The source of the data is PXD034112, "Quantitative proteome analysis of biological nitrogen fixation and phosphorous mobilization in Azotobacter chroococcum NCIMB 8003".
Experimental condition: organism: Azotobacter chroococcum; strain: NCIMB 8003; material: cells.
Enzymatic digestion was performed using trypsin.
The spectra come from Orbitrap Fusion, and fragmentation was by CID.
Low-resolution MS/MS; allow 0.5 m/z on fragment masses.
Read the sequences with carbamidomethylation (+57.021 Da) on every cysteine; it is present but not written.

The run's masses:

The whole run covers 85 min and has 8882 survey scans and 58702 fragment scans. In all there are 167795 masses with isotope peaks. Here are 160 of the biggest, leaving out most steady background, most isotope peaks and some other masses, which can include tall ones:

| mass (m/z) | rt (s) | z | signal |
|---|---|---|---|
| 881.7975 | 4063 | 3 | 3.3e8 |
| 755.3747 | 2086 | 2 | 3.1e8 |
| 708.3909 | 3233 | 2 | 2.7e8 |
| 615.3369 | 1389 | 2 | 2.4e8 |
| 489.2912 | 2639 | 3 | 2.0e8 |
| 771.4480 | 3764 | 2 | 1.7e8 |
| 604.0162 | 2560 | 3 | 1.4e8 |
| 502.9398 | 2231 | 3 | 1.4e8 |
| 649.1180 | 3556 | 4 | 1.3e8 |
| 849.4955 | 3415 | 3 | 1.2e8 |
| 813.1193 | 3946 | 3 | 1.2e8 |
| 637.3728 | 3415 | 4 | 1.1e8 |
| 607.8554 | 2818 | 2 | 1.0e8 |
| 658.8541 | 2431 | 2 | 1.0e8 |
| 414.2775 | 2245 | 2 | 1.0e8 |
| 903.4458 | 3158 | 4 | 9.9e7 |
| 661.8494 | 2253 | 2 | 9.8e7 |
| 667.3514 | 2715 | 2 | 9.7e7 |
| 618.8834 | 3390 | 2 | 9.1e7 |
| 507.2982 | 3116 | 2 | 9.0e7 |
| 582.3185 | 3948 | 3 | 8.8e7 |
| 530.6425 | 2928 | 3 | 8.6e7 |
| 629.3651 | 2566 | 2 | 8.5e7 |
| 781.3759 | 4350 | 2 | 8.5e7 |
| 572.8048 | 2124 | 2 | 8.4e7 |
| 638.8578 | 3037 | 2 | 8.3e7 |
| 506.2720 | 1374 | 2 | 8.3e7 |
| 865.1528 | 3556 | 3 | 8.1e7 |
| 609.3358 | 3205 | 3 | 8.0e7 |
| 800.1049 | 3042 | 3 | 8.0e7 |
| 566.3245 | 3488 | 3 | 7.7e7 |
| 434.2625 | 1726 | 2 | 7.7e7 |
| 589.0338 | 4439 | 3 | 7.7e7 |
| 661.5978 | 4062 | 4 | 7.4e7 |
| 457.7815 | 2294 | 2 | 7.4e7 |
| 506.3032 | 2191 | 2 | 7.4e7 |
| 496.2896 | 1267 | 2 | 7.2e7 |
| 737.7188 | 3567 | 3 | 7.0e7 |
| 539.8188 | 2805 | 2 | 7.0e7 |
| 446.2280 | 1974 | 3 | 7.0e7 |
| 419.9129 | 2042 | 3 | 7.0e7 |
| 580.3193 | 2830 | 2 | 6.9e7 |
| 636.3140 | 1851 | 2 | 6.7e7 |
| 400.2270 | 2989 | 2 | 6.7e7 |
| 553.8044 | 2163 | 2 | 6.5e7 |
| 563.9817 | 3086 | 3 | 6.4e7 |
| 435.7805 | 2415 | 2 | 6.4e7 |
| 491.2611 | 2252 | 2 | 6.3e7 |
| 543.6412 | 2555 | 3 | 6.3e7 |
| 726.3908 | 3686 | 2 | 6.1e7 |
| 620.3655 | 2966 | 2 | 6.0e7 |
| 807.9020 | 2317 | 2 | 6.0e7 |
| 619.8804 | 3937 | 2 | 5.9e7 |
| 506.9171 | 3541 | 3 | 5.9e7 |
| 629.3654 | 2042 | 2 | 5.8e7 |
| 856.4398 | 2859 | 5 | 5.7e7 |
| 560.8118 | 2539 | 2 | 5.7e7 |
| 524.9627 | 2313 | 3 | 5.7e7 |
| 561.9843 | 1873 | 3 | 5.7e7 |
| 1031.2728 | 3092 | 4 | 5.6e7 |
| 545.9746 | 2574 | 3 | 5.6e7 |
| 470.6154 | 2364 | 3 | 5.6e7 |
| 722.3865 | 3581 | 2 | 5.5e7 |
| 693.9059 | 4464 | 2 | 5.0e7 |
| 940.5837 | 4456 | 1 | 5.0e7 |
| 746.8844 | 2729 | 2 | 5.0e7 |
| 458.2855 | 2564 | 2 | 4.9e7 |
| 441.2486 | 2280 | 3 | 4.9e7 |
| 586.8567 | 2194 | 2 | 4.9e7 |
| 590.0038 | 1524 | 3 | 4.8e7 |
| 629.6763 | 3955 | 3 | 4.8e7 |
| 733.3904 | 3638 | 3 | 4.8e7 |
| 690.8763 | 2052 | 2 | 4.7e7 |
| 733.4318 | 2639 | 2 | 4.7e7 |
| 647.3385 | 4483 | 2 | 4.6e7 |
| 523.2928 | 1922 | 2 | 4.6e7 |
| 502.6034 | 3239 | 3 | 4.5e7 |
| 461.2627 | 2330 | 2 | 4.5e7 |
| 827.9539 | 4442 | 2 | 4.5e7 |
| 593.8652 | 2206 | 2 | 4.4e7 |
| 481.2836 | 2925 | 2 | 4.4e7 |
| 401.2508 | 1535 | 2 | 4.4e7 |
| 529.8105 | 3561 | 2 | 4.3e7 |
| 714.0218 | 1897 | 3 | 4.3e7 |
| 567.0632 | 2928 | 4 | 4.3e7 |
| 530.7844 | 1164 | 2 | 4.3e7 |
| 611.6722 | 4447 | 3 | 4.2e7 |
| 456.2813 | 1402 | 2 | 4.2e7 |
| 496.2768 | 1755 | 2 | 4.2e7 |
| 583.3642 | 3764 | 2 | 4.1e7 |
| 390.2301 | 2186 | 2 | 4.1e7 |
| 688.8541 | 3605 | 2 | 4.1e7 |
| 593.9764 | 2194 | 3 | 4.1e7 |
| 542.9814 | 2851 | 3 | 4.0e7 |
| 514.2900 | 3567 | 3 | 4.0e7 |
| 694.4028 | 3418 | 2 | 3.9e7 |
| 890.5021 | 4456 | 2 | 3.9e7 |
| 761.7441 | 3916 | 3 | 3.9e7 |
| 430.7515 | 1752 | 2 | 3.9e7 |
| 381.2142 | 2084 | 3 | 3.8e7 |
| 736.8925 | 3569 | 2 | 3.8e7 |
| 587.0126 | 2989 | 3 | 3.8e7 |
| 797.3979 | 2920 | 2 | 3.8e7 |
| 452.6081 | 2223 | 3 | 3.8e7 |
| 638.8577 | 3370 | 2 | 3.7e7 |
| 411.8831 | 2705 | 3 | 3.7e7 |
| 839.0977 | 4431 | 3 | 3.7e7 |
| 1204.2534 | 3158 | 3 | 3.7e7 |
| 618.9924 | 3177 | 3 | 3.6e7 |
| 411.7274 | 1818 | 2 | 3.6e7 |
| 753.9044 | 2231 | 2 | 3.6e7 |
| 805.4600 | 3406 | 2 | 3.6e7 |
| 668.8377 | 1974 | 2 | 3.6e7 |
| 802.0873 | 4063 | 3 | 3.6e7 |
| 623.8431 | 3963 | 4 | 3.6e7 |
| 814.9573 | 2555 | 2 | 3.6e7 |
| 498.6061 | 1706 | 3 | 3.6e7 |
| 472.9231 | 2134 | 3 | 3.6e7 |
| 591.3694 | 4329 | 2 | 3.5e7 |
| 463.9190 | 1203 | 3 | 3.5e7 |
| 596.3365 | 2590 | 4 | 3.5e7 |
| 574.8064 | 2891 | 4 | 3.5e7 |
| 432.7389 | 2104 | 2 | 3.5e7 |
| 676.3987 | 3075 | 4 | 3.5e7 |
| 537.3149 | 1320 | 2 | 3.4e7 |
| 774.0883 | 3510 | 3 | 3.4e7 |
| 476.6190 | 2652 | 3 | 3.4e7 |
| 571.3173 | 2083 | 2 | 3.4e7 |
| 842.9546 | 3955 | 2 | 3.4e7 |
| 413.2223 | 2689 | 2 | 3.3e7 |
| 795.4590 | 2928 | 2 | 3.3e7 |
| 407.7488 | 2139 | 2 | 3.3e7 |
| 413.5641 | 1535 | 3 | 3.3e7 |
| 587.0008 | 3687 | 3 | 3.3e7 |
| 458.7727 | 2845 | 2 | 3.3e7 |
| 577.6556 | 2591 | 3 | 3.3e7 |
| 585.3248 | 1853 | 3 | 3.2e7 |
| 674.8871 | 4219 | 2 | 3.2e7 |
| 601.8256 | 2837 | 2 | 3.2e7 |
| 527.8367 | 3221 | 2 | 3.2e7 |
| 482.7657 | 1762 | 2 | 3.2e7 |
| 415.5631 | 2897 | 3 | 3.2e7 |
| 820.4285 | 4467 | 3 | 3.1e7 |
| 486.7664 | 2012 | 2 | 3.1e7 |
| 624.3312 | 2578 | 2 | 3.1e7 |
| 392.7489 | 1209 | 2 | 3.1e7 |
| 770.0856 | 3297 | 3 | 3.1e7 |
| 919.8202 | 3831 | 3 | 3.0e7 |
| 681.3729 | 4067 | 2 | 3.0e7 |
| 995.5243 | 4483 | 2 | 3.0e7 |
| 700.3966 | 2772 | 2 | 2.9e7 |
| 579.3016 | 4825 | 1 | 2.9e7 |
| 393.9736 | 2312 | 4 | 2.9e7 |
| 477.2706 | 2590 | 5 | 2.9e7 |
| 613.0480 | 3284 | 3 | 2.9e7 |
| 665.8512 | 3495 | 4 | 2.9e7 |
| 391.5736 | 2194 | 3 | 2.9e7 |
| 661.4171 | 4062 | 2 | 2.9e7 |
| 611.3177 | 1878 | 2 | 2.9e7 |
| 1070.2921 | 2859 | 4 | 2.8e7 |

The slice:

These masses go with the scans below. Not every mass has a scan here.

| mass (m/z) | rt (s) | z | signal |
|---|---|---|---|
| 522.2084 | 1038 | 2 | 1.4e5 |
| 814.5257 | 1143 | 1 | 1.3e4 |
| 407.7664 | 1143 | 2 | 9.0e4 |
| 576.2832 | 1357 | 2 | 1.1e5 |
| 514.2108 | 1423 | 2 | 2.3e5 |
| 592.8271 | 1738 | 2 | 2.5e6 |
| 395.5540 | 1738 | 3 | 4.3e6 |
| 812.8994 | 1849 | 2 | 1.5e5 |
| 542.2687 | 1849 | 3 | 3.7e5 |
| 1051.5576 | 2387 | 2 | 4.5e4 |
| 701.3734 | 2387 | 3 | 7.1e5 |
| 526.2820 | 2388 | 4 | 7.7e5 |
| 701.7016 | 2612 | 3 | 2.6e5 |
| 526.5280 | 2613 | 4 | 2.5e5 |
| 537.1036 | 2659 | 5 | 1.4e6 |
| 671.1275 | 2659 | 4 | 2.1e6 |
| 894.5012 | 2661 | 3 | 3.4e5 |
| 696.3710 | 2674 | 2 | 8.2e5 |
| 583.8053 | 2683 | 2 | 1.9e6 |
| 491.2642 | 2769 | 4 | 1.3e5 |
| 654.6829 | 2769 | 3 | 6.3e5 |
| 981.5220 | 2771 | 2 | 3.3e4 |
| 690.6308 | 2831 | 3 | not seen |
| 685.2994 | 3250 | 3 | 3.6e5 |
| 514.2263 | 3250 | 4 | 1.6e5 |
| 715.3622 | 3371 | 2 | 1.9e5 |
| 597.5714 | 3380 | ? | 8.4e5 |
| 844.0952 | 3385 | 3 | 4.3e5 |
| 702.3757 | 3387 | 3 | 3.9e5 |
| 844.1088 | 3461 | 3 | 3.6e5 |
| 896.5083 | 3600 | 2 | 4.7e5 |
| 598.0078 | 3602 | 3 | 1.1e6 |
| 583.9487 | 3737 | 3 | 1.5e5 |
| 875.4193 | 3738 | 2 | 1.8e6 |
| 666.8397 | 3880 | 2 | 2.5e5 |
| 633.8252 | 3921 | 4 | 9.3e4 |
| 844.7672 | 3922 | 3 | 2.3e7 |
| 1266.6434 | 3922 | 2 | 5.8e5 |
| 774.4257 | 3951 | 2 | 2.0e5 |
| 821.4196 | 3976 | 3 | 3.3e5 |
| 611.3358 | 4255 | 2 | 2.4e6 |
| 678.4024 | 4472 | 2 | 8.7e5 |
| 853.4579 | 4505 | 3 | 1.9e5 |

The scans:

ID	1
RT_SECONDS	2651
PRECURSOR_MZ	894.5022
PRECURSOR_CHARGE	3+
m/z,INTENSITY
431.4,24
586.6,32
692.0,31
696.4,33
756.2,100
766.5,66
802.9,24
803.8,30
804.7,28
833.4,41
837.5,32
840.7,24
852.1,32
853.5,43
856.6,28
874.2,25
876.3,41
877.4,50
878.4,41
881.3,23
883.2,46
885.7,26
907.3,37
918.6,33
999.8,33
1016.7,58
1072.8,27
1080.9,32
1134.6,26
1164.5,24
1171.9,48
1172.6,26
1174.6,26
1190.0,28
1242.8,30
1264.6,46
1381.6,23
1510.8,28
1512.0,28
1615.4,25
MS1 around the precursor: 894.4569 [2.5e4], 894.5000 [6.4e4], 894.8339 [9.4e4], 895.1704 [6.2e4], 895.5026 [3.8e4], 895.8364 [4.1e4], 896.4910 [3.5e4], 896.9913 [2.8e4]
Explained peaks: y8 = 803.8, y10 +VN = 1016.7, y14 = 1510.8, y14(2+) = 756.2, y20(2+) = 1080.9, b10 = 1072.8, b11 +V = 1171.9, b11(2+) = 586.6, b16(2+) = 883.2, y16(2+) or b16-H2O(2+) = 874.2
Candidates:
1. VVADHKLTAHVPLHFVNAENSVGVK [0.90]

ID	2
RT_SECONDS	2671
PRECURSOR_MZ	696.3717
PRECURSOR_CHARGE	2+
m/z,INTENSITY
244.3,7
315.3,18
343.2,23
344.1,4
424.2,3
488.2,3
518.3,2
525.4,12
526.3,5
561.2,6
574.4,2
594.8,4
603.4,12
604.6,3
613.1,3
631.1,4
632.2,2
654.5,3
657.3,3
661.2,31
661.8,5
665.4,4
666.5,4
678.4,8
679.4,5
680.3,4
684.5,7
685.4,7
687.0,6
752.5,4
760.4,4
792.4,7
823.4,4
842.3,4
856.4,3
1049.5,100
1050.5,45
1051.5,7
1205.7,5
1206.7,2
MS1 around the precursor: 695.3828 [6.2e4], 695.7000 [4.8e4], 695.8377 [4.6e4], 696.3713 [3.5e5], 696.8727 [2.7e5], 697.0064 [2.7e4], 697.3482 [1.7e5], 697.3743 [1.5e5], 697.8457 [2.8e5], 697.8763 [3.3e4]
Explained peaks: y3 +YNK = 424.2, y5 +IQ = 665.4, y6 +S = 752.5, y7 +A = 823.4, y9 +PE = 1049.5, y9(2+) = 525.4, y11 +GV = 1205.7, y11(2+) = 603.4, b4 = 343.2, a4 = 315.3, y9 M+1 = 1050.5, y11 M+1 = 1206.7
Candidates:
1. SVGVPEASIQYNK [0.99]

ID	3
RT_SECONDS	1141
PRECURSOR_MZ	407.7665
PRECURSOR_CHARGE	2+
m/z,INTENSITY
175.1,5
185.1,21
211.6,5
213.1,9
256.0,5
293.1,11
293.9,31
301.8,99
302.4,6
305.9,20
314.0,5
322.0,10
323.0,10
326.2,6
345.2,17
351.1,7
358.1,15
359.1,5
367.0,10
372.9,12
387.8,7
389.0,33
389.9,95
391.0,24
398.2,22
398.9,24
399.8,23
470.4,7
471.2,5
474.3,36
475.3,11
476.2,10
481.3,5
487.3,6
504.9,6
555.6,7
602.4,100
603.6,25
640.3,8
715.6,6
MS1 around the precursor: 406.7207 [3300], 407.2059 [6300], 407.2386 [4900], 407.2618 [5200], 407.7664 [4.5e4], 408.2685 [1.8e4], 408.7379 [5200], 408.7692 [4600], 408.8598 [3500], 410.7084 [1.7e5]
Explained peaks: y1 +R = 175.1, y3 +VA = 345.2, y4 +E = 474.3, y5 +K = 602.4, y5(2+) = 301.8, y6 +I = 715.6, b2 +VI = 213.1, b4 +KE = 470.4, a2 = 185.1, precursor-H2O(2+) = 398.9, y4 M+1 = 475.3, y5 M+1 = 603.6
Candidates:
1. VIKEVAR [0.85]
2. something else [0.15]

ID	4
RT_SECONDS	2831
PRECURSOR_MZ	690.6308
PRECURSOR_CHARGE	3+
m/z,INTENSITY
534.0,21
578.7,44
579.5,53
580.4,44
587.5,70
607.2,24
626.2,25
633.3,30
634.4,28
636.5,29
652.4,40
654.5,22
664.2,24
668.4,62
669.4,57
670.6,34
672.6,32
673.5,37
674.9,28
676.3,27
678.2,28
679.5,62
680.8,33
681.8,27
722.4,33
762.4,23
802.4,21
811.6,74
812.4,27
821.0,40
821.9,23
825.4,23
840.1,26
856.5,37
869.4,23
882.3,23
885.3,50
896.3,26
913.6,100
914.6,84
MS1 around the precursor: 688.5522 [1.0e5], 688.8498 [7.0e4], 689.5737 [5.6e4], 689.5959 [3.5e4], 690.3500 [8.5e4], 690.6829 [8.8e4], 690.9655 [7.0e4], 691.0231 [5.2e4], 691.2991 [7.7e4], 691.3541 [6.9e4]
Explained peaks: y5 = 607.2, y6 +D = 722.4, y7 +F = 869.4, y14(2+) = 821.0, y15(2+) +A = 856.5, b12(2+) = 674.9, b15(2+) +DAD = 825.4
Candidates:
1. DKDAGDDEAM[Oxidation]HFDADFVR [0.90]

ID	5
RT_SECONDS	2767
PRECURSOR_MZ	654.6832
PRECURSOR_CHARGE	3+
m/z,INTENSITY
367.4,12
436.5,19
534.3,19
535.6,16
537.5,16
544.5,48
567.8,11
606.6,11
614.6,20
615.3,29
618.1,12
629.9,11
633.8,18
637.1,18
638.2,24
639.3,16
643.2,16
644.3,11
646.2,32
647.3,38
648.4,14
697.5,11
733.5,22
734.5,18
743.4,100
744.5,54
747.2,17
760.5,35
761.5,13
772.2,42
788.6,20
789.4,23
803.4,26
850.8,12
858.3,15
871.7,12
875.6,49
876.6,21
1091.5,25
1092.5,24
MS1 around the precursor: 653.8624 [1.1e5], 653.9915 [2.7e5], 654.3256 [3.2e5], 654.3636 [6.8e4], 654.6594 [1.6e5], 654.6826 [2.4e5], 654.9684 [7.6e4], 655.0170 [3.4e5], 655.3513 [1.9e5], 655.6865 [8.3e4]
Explained peaks: y5 = 646.2, y6 +P = 743.4, y7 +K = 871.7, y7(2+) = 436.5, y9(2+) +TD = 544.5, b4 = 534.3, b5 +L = 647.3, b6 +L = 760.5, b7 +D = 875.6, b9 +TD = 1091.5, b9-H2O(2+) = 537.5, b5 M+1 = 648.4, y6 M+1 = 744.5, b6 M+1 = 761.5, b7 M+1 = 876.6
Candidates:
1. RDYVLLDTDKPAQNWK [0.90]

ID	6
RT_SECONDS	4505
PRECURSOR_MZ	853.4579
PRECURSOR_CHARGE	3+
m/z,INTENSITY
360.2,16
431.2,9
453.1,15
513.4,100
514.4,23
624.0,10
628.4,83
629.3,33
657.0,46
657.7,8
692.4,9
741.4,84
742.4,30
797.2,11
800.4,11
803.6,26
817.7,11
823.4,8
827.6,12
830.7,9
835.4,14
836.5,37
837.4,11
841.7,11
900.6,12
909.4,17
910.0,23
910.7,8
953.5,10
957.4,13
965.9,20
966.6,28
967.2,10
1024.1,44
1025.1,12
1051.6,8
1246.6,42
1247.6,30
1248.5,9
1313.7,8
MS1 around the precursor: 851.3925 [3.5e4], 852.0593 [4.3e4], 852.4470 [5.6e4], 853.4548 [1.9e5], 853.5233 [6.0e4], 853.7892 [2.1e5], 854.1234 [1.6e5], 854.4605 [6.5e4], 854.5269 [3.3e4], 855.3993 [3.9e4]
Explained peaks: y5 = 513.4, y6 +D = 628.4, y7 +L = 741.4, y9 +VI = 953.5, y12(2+) +PFD = 657.0, y13(2+) +A = 692.4, y15(2+) +DF = 823.4, b11 = 1246.6, b11(2+) = 624.0, b14(2+) +PFD = 803.6, b16(2+) +VI = 909.4, b17(2+) +L = 965.9, b16-H2O(2+) = 900.6, y5 M+1 = 514.4, y6 M+1 = 629.3, y7 M+1 = 742.4, b11 M+1 = 1247.6
Candidates:
1. TQDLEGLRDFAPFDVILDPIGAR [0.90]

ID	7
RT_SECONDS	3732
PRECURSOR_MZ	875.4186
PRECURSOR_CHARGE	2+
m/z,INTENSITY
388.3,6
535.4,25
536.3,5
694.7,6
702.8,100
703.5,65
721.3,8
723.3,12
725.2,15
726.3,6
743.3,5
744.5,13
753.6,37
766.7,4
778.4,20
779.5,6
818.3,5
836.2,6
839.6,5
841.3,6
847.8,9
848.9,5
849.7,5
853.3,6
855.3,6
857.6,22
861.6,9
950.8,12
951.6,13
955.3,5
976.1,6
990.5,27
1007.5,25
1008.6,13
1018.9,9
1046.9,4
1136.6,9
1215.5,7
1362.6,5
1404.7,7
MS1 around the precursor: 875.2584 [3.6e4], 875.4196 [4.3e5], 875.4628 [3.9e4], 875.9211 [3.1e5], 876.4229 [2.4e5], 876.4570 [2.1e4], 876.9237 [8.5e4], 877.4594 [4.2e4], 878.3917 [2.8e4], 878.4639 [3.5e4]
Explained peaks: y3 +LQK = 388.3, y4 +F = 535.4, y5 +W = 721.3, y6 +G = 778.4, y9 +GAT = 1007.5, y10 +E = 1136.6, y13 +PGN = 1404.7, y13(2+) = 702.8, y14(2+) +T = 753.6, b7 = 743.3, b12 = 1215.5, b13 +F = 1362.6, y9-NH3 = 990.5, y14-H2O(2+) = 744.5, b7-H2O = 725.2, b9-H2O = 853.3, b10-NH3 = 955.3, y4 M+1 = 536.3, y6 M+1 = 779.5, y9 M+1 = 1008.6
Candidates:
1. EDTPGNEGATGWFLQK [0.99]

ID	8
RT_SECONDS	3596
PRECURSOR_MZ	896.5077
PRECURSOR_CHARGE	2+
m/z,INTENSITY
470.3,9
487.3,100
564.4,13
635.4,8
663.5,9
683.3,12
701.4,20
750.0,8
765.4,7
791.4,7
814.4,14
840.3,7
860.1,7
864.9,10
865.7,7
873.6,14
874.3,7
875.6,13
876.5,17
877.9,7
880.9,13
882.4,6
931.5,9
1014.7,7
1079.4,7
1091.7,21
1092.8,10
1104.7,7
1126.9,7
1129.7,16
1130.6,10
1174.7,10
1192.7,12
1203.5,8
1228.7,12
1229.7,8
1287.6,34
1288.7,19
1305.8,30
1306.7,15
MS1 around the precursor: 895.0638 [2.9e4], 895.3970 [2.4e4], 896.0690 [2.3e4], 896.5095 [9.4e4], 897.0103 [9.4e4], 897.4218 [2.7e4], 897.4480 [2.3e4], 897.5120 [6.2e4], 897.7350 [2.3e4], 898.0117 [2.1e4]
Explained peaks: y4 = 487.3, y6 +TI = 701.4, y7 +I = 814.4, y9 +SL = 1014.7, y10 +D = 1129.7, y11 +V = 1228.7, y15(2+) = 840.3, b5 = 564.4, b6 +V = 663.5, b10 = 1091.7, b11 +T = 1192.7, b12 +I = 1305.8, y4-NH3 = 470.3, b11-H2O = 1174.7, a6 = 635.4, y12(2+) or y6-H2O = 683.3, b10 M+1 = 1092.8, y10 M+1 = 1130.6, y11 M+1 = 1229.7, b12 M+1 = 1306.7
Candidates:
1. LLAEHVDSLITIPNEK [0.99]

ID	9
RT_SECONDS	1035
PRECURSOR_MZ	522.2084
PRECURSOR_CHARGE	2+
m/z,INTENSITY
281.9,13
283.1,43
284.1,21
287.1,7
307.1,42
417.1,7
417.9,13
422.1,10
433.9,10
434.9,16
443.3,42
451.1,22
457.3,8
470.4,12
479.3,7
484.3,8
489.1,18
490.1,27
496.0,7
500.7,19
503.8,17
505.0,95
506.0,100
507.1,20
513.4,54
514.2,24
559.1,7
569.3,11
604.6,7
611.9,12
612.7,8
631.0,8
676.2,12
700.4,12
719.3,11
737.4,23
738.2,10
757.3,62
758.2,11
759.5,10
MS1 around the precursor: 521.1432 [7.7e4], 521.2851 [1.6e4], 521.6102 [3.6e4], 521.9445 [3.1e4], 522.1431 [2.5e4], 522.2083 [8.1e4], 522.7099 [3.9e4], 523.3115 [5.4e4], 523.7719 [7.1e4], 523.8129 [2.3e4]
Explained peaks: y2 +CK = 307.1, y3 +D = 422.1, y4 +M[Oxidation] = 569.3, y5 +M = 700.4, y6 +G = 757.3, y7(2+) +Q = 443.3, b3 +TGQ = 287.1, b7 = 737.4, b5-H2O = 457.3, b7-H2O = 719.3, precursor-H2O(2+) = 513.4, b7 M+1 = 738.2, y6 M+1 = 758.2
Candidates:
1. TGQGMM[Oxidation]DCK [0.90]
2. TGQGM[Oxidation]MDCK [0.10]

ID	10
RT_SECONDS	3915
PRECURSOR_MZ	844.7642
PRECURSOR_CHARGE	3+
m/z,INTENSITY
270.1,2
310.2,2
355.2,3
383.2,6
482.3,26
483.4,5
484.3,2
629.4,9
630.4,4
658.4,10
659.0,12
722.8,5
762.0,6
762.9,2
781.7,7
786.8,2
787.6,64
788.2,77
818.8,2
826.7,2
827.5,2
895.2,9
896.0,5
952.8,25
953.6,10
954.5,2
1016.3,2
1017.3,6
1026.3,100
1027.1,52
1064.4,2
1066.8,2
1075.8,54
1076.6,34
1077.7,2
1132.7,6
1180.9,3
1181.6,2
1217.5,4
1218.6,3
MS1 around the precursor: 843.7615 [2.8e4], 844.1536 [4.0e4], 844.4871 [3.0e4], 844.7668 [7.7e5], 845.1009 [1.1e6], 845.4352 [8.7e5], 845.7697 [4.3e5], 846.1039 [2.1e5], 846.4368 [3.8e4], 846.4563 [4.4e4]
Explained peaks: y12(2+) = 658.4, y14(2+) +EQ = 786.8, y16(2+) +TD = 895.2, y17(2+) +D = 952.8, y18(2+) +F = 1026.3, y19(2+) +V = 1075.8, y21(2+) +PI = 1180.9, b3 +GDP = 270.1, b4 +I = 383.2, b5 +V = 482.3, b6 +F = 629.4, b11 = 1217.5, a4 = 355.2, b5 M+1 = 483.4, b6 M+1 = 630.4
Candidates:
1. GDPIVFDTDEQPRAETTLEALSK [0.90]

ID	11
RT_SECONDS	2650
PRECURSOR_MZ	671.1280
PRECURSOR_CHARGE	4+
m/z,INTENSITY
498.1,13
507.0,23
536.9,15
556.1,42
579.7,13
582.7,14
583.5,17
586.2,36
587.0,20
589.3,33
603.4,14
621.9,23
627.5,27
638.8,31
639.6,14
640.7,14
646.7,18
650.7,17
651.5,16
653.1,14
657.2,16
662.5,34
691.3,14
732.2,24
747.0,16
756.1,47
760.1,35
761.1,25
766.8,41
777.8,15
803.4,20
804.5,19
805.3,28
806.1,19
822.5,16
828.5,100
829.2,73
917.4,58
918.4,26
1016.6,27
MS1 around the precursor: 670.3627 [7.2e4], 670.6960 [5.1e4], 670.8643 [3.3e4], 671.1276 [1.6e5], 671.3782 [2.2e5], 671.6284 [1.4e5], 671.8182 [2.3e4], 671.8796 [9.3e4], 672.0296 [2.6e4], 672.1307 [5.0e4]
Explained peaks: y6 = 603.4, y7 +E = 732.2, y8 +A = 803.4, y9 +N = 917.4, y14(2+) = 756.1, y21(3+) = 766.8, y23(3+) +AD = 828.5, b10(2+) = 536.9, b13(2+) +VPL = 691.3, b14(2+) +H = 760.1, b15(3+) +F = 556.1, b16(3+) +V = 589.3, y10 or y19(2+) = 1016.6, y9 M+1 = 918.4
Candidates:
1. VVADHKLTAHVPLHFVNAENSVGVK [0.99]

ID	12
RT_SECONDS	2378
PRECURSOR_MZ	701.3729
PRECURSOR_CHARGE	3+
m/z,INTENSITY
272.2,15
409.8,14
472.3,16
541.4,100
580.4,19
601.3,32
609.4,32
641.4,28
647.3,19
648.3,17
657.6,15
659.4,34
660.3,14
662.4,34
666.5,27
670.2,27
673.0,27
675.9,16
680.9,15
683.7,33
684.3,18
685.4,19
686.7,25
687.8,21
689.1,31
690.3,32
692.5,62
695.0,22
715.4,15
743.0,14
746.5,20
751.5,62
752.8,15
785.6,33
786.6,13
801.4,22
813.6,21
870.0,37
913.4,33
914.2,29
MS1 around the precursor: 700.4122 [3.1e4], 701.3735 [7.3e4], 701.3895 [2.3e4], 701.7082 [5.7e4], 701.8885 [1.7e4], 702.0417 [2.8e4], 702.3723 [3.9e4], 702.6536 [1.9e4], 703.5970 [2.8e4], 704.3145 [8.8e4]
Explained peaks: y2 +PR = 272.2, y5 +NYL = 662.4, y12(2+) = 659.4, y13(2+) +A = 695.0, y14(2+) +L = 751.5, y15(2+) +V = 801.4, y17(2+) +SH = 913.4, y17(3+) = 609.4, b5 = 601.3, b7 +LA = 785.6, b7 M+1 = 786.6
Candidates:
1. NYSHVLAPASTNGKNYLPR [0.90]

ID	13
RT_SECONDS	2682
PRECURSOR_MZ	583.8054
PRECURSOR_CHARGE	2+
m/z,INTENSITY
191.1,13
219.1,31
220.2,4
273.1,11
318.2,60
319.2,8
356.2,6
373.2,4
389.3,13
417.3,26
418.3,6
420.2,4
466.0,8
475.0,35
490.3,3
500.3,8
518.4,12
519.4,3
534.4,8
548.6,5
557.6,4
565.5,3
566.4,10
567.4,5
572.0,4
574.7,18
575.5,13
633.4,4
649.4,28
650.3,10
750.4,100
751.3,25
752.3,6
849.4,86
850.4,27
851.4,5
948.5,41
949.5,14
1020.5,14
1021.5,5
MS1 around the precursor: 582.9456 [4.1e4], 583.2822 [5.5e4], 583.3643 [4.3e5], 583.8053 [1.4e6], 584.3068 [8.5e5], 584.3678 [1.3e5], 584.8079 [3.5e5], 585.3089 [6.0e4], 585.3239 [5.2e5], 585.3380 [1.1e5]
Explained peaks: y3 +CIK = 420.2, y4 +N = 534.4, y5 +D = 649.4, y6 +T = 750.4, y7 +V = 849.4, y8 +V = 948.5, y8(2+) = 475.0, y9(2+) +F = 548.6, b2 +AF = 219.1, b3 +V = 318.2, b4 +V = 417.3, b5 +T = 518.4, b6 +D = 633.4, b9 +NCI = 1020.5, b5-H2O = 500.3, a2 = 191.1, a4 = 389.3, a5 = 490.3, precursor-H2O(2+) = 574.7, b4 M+1 = 418.3, b5 M+1 = 519.4, y5 M+1 = 650.3, y6 M+1 = 751.3, y7 M+1 = 850.4, y8 M+1 = 949.5, b9 M+1 = 1021.5
Candidates:
1. AFVVTDNCIK [0.99]

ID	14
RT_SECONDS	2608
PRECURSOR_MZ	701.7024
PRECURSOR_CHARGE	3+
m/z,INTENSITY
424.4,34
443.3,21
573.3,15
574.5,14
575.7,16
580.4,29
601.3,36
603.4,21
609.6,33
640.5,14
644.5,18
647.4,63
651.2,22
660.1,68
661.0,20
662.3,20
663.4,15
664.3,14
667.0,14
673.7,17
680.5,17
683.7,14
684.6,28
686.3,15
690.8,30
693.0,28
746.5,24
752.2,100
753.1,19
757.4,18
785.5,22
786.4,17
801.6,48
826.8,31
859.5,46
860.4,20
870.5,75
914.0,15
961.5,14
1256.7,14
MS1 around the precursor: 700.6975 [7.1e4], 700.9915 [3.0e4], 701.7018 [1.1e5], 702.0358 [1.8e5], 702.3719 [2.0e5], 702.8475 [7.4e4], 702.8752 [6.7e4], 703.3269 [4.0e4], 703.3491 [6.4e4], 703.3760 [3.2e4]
Relative to scan 12, this peptide measures about 0.99 Da heavier. The peaks in common include that scan's b5, b7, y5, y15(2+) and y17(3+).
Explained peaks: y5 = 662.3, y7(2+) +GK = 424.4, y10(2+) +STN[Deamidated] = 575.7, y12(2+) +PA = 660.1, y14(2+) +LA = 752.2, y15(2+) +V = 801.6, y16(3+) +H = 580.4, y17(3+) +S = 609.6, b5 = 601.3, b7 +LA = 785.5, b12 = 1256.7, a5 = 573.3, a7 = 757.4, a6 or y13-H2O(2+) = 686.3
Candidates:
1. NYSHVLAPASTN[Deamidated]GKNYLPR [0.60]
2. something else [0.40]

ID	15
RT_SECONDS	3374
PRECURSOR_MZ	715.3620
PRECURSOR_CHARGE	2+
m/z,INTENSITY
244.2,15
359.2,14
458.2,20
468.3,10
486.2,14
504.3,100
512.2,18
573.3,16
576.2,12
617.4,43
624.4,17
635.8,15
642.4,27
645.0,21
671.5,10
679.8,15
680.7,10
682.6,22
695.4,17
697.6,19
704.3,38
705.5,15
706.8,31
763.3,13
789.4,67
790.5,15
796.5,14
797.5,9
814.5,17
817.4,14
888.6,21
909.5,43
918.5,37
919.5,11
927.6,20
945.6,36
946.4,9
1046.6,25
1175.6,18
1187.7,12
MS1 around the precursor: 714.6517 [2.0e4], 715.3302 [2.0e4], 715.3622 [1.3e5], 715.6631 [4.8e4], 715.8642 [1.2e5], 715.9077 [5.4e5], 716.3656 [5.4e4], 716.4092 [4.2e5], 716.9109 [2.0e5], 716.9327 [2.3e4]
Explained peaks: y3 +SPR = 359.2, y4 +V = 458.2, y5 +D = 573.3, y6 +M = 704.3, y7 +L = 817.4, y8 +T = 918.5, y12(2+) = 679.8, b5 = 512.2, precursor-H2O(2+) = 706.8, y6 M+1 = 705.5, y8 M+1 = 919.5
Candidates:
1. APEDVTLMDVSPR [0.99]

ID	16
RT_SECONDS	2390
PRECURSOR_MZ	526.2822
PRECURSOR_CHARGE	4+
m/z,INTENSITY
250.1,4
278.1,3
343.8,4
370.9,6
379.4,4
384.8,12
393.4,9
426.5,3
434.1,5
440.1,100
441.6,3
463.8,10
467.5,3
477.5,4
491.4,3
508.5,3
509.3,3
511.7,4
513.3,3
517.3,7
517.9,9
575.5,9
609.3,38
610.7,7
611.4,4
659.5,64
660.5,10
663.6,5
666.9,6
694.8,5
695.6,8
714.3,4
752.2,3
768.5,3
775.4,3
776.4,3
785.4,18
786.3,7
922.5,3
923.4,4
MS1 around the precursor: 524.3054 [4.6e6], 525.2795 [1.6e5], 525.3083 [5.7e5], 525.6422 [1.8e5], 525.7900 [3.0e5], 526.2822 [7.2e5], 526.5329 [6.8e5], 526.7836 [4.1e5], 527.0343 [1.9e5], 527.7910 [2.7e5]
The same neutral mass as scan 12, at another charge and at about the same time. The peaks in common include scan 12's b7, y12(2+), y13(2+) and y17(3+).
Explained peaks: y10(2+) = 575.5, y12(2+) +PA = 659.5, y12(3+) = 440.1, y13(2+) +A = 694.8, y13(3+) = 463.8, y17(3+) = 609.3, b2 +NY = 278.1, b6 = 714.3, b7 +A = 785.4, b7(2+) = 393.4, a2 = 250.1, b7 M+1 = 786.3
Candidates:
1. NYSHVLAPASTNGKNYLPR [0.90]

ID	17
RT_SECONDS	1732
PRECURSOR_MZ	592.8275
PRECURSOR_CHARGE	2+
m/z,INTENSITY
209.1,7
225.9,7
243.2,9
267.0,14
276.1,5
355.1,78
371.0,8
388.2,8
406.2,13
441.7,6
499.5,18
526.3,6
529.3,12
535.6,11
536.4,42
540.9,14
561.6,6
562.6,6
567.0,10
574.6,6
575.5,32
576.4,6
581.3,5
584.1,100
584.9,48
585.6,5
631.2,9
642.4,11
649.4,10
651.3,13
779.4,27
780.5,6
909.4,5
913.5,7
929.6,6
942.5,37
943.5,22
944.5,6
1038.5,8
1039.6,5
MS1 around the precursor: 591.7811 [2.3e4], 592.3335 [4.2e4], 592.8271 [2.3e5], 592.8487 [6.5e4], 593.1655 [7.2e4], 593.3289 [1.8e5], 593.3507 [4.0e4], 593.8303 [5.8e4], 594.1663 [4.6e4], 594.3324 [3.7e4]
Explained peaks: y2 +EK = 276.1, y4 +LF = 536.4, y5 +D = 651.3, y6 +K = 779.4, y7 +Y = 942.5, b2 +NK = 243.2, b5 +YKD = 649.4, b7 +LF = 909.4, b8 +E = 1038.5, b3-H2O = 388.2, b5-H2O = 631.2, b3 or y3-NH3 = 406.2, precursor-H2O(2+) = 584.1, y6 M+1 = 780.5, y7 M+1 = 943.5, b8 M+1 = 1039.6
Candidates:
1. NKYKDLFEK [0.99]

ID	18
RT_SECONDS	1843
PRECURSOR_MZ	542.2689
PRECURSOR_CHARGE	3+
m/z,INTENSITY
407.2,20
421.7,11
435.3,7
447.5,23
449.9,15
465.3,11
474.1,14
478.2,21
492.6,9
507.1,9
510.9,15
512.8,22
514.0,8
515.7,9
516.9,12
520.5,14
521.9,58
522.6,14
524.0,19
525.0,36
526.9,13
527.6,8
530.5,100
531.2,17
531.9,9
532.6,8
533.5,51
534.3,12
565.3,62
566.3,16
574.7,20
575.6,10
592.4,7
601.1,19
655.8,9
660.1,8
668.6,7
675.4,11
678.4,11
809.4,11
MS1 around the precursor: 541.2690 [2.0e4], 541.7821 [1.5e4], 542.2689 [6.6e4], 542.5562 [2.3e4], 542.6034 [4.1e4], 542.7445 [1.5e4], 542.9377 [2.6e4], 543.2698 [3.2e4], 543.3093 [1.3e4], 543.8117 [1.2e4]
Explained peaks: y3 +MTR = 407.2, y4 +A = 478.2, y5 +S = 565.3, y6 +L = 678.4, b10(2+) = 530.5, b13(2+) +SAM = 675.4, b10-H2O(2+) = 521.9, y5 M+1 = 566.3
Candidates:
1. DRQQSGSTSLSAMTR [0.90]

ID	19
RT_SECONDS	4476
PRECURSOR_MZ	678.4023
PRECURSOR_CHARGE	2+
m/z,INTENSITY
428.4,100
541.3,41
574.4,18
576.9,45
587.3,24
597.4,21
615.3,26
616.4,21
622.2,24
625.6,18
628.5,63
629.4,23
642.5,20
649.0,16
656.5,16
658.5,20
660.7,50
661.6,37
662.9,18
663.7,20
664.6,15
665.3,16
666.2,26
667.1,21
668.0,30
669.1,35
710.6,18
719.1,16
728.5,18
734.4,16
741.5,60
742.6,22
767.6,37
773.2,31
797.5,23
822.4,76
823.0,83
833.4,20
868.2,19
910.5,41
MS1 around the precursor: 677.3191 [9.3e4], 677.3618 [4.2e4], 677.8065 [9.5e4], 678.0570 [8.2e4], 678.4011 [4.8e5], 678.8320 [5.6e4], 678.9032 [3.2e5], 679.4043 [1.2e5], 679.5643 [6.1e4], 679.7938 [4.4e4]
Explained peaks: y4 = 428.4, y5 +I = 541.3, y6 +S = 628.5, y7 +L = 741.5, b6 = 615.3, b7 +L = 728.5, b6-H2O = 597.4, b8-H2O = 797.5, b9-H2O = 910.5, precursor-H2O(2+) = 669.1, y6 M+1 = 629.4, y7 M+1 = 742.6
Candidates:
1. ASLDDILSIPLAK [0.90]

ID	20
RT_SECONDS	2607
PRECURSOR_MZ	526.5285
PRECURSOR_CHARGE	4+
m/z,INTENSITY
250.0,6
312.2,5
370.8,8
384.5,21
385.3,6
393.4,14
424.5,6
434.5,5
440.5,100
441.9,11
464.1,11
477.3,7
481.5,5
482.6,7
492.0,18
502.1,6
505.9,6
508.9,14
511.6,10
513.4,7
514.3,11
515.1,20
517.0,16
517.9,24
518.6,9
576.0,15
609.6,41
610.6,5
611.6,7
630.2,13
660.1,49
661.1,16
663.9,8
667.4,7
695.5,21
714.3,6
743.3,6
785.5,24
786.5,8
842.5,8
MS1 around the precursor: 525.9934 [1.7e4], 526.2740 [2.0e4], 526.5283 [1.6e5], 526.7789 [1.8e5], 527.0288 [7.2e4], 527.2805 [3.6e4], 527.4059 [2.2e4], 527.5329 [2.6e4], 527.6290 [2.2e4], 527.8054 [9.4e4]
Against scan 16, the neutral mass is about 0.99 Da heavier. Recurring here: that scan's b6, b7, b7(2+), y10(2+), y12(3+), y13(3+) and y17(3+).
Explained peaks: y7(2+) = 424.5, y10(2+) +STN[Deamidated] = 576.0, y12(2+) +PA = 660.1, y12(3+) = 440.5, y13(2+) +A = 695.5, y13(3+) = 464.1, y17(3+) = 609.6, y18(3+) +Y = 663.9, b4 = 502.1, b6 +VL = 714.3, b7 +A = 785.5, b7(2+) = 393.4, b8(2+) +P = 441.9, b9(2+) +A = 477.3, a2 = 250.0, b7 M+1 = 786.5
Candidates:
1. NYSHVLAPASTN[Deamidated]GKNYLPR [0.80]
2. NYSHVLAPASTNGKN[Deamidated]YLPR [0.15]

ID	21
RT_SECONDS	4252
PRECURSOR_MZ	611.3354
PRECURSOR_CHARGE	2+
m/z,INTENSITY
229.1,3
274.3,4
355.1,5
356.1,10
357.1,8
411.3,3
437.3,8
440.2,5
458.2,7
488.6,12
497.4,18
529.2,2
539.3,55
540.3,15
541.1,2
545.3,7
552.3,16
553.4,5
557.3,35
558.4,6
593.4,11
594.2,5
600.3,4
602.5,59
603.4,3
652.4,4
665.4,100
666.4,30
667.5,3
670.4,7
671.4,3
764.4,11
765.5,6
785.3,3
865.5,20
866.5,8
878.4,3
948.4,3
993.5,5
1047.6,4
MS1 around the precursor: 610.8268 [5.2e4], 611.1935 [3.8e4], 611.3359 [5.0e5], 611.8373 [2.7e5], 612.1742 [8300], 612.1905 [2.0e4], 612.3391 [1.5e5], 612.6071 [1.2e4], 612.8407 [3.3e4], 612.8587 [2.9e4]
Explained peaks: y2 +VR = 274.3, y3 +Y = 437.3, y4 +D = 552.3, y5 +I = 665.4, y6 +V = 764.4, y7 +T = 865.5, y8 +Q = 993.5, y8(2+) = 497.4, b2 +DL = 229.1, b4 +QT = 458.2, b5 +V = 557.3, b6 +I = 670.4, b7 +D = 785.3, b8 +Y = 948.4, b9 +V = 1047.6, b4-H2O = 440.2, b5-H2O = 539.3, b6-H2O = 652.4, a5 = 529.2, precursor-H2O(2+) = 602.5, y4 M+1 = 553.4, b5 M+1 = 558.4, y5 M+1 = 666.4, b6 M+1 = 671.4, y6 M+1 = 765.5, y7 M+1 = 866.5
Candidates:
1. DLQTVIDYVR [0.99]

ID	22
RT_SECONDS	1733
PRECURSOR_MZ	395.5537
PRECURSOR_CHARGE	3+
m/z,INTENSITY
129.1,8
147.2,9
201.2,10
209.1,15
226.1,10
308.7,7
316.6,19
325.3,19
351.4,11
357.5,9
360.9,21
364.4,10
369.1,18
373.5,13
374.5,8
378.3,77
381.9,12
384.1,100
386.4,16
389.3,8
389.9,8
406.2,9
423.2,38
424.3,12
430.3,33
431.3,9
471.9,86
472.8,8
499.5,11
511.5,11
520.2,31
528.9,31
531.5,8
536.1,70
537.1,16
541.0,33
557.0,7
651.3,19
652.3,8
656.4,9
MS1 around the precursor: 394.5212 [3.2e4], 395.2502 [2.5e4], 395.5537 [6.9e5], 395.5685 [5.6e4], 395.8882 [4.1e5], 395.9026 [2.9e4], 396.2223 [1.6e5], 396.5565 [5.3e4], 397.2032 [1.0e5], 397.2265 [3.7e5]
Explained peaks: y1 +K = 147.2, y3 +FE = 423.2, y5 +DL = 651.3, y7(2+) +YK = 471.9, b3 +NKY = 406.2, b5(2+) +KD = 325.3, b8(2+) +LFE = 520.2, y1-H2O = 129.1, b2-NH3 = 226.1, b3-NH3 = 389.3, a3 = 378.3, y8(2+) or y4 = 536.1, y3 M+1 = 424.3, y5 M+1 = 652.3
Candidates:
1. NKYKDLFEK [0.99]

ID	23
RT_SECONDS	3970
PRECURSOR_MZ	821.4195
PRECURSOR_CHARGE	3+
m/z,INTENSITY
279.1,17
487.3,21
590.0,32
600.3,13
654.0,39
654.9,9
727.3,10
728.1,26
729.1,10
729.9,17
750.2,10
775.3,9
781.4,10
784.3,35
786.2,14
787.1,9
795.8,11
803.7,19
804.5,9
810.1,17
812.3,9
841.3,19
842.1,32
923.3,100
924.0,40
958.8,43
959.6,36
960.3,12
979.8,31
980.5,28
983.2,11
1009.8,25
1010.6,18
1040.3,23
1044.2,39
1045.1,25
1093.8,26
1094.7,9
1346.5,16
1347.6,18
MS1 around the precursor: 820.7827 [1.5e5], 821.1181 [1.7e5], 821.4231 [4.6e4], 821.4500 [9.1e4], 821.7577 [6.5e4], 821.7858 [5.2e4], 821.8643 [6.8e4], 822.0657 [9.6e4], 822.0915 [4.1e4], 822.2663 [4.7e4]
Explained peaks: y10(2+) = 590.0, y11(2+) +K = 654.0, y12(2+) +F = 727.3, y13(2+) +L = 784.3, y14(2+) +D = 841.3, y15(2+) +Y = 923.3, y16(2+) +I = 979.8, y17(2+) +E = 1044.2, y18(2+) +V = 1093.8, b6 = 781.4, b17(2+) = 1040.3, b4-H2O = 487.3, b5-H2O = 600.3
Candidates:
1. EFVEIYDLFKPQQAQDQAHR [0.99]

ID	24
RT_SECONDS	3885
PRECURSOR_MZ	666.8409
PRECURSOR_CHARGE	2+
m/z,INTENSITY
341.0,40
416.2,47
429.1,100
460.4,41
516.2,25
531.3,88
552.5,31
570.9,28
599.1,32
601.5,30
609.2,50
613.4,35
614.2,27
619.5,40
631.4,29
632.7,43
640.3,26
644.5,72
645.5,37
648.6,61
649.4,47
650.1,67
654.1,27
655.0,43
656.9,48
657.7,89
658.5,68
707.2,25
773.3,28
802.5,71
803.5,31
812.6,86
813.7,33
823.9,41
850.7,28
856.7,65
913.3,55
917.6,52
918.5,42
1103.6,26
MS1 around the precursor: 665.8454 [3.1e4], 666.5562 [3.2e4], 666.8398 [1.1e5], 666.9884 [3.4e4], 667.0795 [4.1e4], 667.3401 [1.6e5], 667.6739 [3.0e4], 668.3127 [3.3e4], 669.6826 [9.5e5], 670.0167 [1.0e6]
Explained peaks: y4 = 460.4, y6 +LA = 644.5, y8 +GT = 802.5, y9 +D = 917.6, y10 +W = 1103.6, y10(2+) = 552.5, b3 +NDW = 416.2, y5 or b4 = 531.3, precursor-H2O(2+) = 657.7, y6 M+1 = 645.5, y8 M+1 = 803.5
Candidates:
1. NDWDGTLATLAR [0.99]

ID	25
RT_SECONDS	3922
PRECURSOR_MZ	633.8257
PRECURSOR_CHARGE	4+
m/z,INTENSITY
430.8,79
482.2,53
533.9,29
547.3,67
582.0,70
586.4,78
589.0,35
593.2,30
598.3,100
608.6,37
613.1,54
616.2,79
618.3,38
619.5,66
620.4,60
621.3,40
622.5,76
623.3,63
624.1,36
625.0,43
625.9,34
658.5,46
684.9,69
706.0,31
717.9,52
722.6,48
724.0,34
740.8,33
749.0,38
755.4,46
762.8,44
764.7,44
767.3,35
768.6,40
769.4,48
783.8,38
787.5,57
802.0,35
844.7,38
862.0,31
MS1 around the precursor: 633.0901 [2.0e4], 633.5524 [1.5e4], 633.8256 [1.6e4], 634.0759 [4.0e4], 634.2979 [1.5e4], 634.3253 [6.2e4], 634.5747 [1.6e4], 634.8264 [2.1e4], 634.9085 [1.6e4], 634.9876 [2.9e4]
Explained peaks: y5 = 547.3, y12(2+) = 658.5, y13(2+) +Q = 722.6, y15(2+) +DE = 844.7
Candidates:
1. GDPIVFDTDEQPRAETTLEALSK [0.90]

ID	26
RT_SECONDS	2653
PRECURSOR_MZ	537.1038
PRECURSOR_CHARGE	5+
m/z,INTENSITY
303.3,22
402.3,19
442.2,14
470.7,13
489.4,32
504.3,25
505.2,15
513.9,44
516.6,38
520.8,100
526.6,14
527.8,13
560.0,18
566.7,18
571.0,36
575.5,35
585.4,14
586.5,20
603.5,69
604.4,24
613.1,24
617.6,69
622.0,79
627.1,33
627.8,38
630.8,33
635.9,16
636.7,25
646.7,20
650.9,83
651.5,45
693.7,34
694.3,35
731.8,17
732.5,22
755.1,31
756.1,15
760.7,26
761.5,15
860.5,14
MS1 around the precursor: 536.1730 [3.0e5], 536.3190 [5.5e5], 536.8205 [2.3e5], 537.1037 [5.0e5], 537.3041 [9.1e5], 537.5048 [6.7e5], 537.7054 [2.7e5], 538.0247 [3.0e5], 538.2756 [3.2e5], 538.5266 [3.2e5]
Explained peaks: y3 +GVK = 303.3, y5 +SV = 489.4, y6 +N = 603.5, y7 +E = 732.5, y6-H2O = 585.4, b5-H2O = 504.3, y4 or y8(2+) = 402.3, b11(2+) or y6-NH3 = 586.5, y12(2+) or b18(3+) = 650.9, y6 M+1 = 604.4
Candidates:
1. VVADHKLTAHVPLHFVNAENSVGVK [0.90]

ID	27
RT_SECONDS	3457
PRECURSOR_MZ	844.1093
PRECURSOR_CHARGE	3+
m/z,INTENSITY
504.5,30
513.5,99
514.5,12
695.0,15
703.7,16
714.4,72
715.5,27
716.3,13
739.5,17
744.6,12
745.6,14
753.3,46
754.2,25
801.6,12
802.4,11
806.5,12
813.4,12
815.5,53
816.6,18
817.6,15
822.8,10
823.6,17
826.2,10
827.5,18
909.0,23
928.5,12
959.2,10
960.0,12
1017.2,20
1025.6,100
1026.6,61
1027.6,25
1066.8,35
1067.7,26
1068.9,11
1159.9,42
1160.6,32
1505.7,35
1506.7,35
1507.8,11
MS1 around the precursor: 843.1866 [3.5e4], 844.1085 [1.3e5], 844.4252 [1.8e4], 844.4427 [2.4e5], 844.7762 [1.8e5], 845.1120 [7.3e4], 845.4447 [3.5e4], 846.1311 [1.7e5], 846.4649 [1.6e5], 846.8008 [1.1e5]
Explained peaks: y6 = 714.4, y7 +T = 815.5, y8 +L = 928.5, y9 +P = 1025.6, y9(2+) = 513.5, y19(2+) = 1017.2, y20(2+) +V = 1066.8, y22(2+) +SV = 1159.9, y23(3+) +V = 806.5, b15 = 1505.7, b15(2+) = 753.3, b18(2+) +PLT = 909.0, b15-H2O(2+) or y21(3+) = 744.6, y6 M+1 = 715.5, y7 M+1 = 816.6, y9 M+1 = 1026.6, b15 M+1 = 1506.7
Candidates:
1. LVSVVDGEYRGSDGAPLTPAEIER [0.90]

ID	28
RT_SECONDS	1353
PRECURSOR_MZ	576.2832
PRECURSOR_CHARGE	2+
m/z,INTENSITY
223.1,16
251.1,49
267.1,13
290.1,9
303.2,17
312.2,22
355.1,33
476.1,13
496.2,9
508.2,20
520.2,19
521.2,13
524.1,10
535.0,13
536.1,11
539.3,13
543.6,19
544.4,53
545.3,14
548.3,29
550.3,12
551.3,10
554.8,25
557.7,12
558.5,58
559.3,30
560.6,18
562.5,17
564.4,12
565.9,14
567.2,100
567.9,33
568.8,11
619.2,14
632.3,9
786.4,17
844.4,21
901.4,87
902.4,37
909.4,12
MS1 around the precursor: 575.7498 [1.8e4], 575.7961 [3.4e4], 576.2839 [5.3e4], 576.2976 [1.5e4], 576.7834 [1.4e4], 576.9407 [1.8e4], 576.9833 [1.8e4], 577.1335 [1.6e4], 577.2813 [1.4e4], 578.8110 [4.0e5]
Explained peaks: y2 +QR = 303.2, y5 +EAE = 632.3, y7 +PD = 844.4, y8 +G = 901.4, b2 +HL = 251.1, b5 +GPD = 520.2, b3-H2O = 290.1, a2 = 223.1, precursor-H2O(2+) = 567.2, y8 M+1 = 902.4
Candidates:
1. HLGPDEAEQR [0.99]

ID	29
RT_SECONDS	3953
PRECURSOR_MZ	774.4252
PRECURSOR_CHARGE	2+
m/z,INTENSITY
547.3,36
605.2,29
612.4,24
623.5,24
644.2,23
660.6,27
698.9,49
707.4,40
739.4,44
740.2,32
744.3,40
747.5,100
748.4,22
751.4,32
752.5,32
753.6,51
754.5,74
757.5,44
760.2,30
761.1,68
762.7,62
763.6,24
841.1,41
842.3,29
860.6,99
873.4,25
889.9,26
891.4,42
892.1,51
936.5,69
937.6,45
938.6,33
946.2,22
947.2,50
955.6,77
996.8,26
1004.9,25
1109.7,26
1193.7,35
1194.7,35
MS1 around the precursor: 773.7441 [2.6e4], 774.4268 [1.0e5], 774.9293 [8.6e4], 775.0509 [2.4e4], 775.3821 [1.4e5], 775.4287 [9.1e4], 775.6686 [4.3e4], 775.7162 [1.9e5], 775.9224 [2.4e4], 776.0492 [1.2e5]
Explained peaks: no ion series assigned
Candidates: unassigned

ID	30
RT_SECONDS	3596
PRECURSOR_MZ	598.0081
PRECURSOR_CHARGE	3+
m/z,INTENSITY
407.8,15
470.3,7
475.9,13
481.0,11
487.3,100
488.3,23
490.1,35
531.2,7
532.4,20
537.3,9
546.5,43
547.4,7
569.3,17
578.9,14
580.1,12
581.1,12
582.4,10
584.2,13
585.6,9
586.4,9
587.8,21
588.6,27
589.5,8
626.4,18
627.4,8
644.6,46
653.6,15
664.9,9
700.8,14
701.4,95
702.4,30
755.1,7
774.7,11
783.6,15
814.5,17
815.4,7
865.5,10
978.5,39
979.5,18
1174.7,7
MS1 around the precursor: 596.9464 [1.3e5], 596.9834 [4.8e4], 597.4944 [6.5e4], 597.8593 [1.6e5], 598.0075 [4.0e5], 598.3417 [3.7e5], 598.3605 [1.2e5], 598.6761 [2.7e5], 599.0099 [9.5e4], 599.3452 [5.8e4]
The same neutral mass as scan 8, in a different charge state and at about the same time. Recurring here: that scan's y4, y6 and y7.
Explained peaks: y4 = 487.3, y6 +TI = 701.4, y7 +I = 814.5, y7(2+) = 407.8, y14(2+) = 783.6, b8 = 865.5, b9 +L = 978.5, b9(2+) = 490.1, b10(2+) +I = 546.5, b12(2+) +TI = 653.6, y4-NH3 = 470.3, b9-H2O(2+) = 481.0, b11-H2O = 1174.7, b12-H2O(2+) = 644.6, y4 M+1 = 488.3, y6 M+1 = 702.4, y7 M+1 = 815.4, b9 M+1 = 979.5
Candidates:
1. LLAEHVDSLITIPNEK [0.90]

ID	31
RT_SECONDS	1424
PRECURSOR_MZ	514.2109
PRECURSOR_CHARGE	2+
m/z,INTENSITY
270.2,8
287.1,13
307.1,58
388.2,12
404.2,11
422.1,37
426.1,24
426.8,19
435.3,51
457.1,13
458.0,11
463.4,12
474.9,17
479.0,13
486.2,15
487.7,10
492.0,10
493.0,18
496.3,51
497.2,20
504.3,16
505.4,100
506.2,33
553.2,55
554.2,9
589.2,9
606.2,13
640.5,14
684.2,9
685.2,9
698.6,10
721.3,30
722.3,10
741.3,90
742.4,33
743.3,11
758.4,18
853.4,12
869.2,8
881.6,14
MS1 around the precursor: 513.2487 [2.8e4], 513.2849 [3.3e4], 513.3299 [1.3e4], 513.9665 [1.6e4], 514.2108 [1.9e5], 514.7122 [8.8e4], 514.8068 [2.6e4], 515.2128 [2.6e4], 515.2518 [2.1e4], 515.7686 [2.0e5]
Compared with scan 9, the neutral mass is about 15.99 Da lighter. Recurring here: scan 9's b3, y2 and y3. Moved by the same mass, divided by the ion's charge: that scan's b7 to 721.3, y4 to 553.2, y5 to 684.2, y6 to 741.3, y7(2+) to 435.3.
Explained peaks: y2 +CK = 307.1, y3 +D = 422.1, y4 +M = 553.2, y5 +M = 684.2, y6 +G = 741.3, y7 +Q = 869.2, y7(2+) = 435.3, b3 +TGQ = 287.1, b6 +GMM = 606.2, b7 +D = 721.3, b3-NH3 = 270.2, b5-H2O = 457.1, b6-NH3 = 589.2, precursor-H2O(2+) = 505.4, y4 M+1 = 554.2, b7 M+1 = 722.3, y6 M+1 = 742.4
Candidates:
1. TGQGMMDCK [0.99]

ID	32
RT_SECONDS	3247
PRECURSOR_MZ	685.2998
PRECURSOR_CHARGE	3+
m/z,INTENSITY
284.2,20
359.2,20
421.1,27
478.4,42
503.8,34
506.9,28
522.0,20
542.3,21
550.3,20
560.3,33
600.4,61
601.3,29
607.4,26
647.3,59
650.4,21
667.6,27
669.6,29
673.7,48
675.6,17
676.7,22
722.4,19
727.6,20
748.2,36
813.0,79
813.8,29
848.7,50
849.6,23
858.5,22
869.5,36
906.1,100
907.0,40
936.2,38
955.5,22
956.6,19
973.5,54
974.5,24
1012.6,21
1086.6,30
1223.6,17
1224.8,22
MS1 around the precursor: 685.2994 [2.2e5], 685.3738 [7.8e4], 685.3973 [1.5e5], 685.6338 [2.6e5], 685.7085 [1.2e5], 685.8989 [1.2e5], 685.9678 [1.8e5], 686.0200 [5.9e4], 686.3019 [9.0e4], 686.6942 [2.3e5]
Compared with scan 4, this peptide measures about 15.99 Da lighter. The peaks in common include that scan's y5, y6 and y7. Shifted by that mass, divided by the ion's charge: scan 4's y14(2+) to 813.0, y15(2+) to 848.7.
Explained peaks: y3 +FVR = 421.1, y5 +AD = 607.4, y6 +D = 722.4, y7 +F = 869.5, y8(2+) +H = 503.8, y11(2+) +EAM = 669.6, y14(2+) +GDD = 813.0, y15(2+) +A = 848.7, y16(2+) +D = 906.1, y17(3+) +K = 647.3, b3 +DKD = 359.2
Candidates:
1. DKDAGDDEAMHFDADFVR [0.99]

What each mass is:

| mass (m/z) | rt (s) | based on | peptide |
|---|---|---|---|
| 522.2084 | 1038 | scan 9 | TGQGMM[Oxidation]DCK (site uncertain) |
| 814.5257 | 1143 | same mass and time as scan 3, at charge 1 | VIKEVAR |
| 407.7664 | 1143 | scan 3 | VIKEVAR |
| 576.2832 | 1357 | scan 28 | HLGPDEAEQR |
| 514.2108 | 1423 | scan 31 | TGQGMMDCK |
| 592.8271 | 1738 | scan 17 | NKYKDLFEK |
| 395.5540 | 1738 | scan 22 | NKYKDLFEK |
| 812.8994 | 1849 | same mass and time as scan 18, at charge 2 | DRQQSGSTSLSAMTR |
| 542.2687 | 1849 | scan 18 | DRQQSGSTSLSAMTR |
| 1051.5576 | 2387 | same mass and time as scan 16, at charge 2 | NYSHVLAPASTNGKNYLPR |
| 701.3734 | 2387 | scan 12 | NYSHVLAPASTNGKNYLPR |
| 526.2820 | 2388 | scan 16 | NYSHVLAPASTNGKNYLPR |
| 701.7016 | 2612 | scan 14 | NYSHVLAPASTN[Deamidated]GKNYLPR (uncertain) |
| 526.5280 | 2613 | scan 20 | NYSHVLAPASTN[Deamidated]GKNYLPR (site uncertain) |
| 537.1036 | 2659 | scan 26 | VVADHKLTAHVPLHFVNAENSVGVK |
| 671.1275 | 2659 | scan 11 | VVADHKLTAHVPLHFVNAENSVGVK |
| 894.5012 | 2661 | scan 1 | VVADHKLTAHVPLHFVNAENSVGVK |
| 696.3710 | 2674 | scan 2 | SVGVPEASIQYNK |
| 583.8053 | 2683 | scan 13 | AFVVTDNCIK |
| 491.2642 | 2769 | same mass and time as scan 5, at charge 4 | RDYVLLDTDKPAQNWK |
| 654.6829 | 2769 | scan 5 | RDYVLLDTDKPAQNWK |
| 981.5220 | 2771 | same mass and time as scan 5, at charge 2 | RDYVLLDTDKPAQNWK |
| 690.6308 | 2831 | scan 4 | DKDAGDDEAM[Oxidation]HFDADFVR |
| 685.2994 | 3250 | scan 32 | DKDAGDDEAMHFDADFVR |
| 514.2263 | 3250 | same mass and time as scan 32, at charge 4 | DKDAGDDEAMHFDADFVR |
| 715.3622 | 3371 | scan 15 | APEDVTLMDVSPR |
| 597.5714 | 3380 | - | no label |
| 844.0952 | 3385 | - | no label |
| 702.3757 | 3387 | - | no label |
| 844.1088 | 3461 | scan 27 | LVSVVDGEYRGSDGAPLTPAEIER |
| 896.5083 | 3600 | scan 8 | LLAEHVDSLITIPNEK |
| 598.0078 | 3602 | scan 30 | LLAEHVDSLITIPNEK |
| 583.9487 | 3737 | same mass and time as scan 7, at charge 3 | EDTPGNEGATGWFLQK |
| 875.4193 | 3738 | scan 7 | EDTPGNEGATGWFLQK |
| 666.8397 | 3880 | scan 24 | NDWDGTLATLAR |
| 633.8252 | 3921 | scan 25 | GDPIVFDTDEQPRAETTLEALSK |
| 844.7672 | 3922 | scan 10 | GDPIVFDTDEQPRAETTLEALSK |
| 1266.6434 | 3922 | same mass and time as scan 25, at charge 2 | GDPIVFDTDEQPRAETTLEALSK |
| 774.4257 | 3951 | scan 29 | no label |
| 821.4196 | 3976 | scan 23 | EFVEIYDLFKPQQAQDQAHR |
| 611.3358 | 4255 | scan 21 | DLQTVIDYVR |
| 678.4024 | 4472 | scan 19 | ASLDDILSIPLAK |
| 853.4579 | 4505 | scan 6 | TQDLEGLRDFAPFDVILDPIGAR |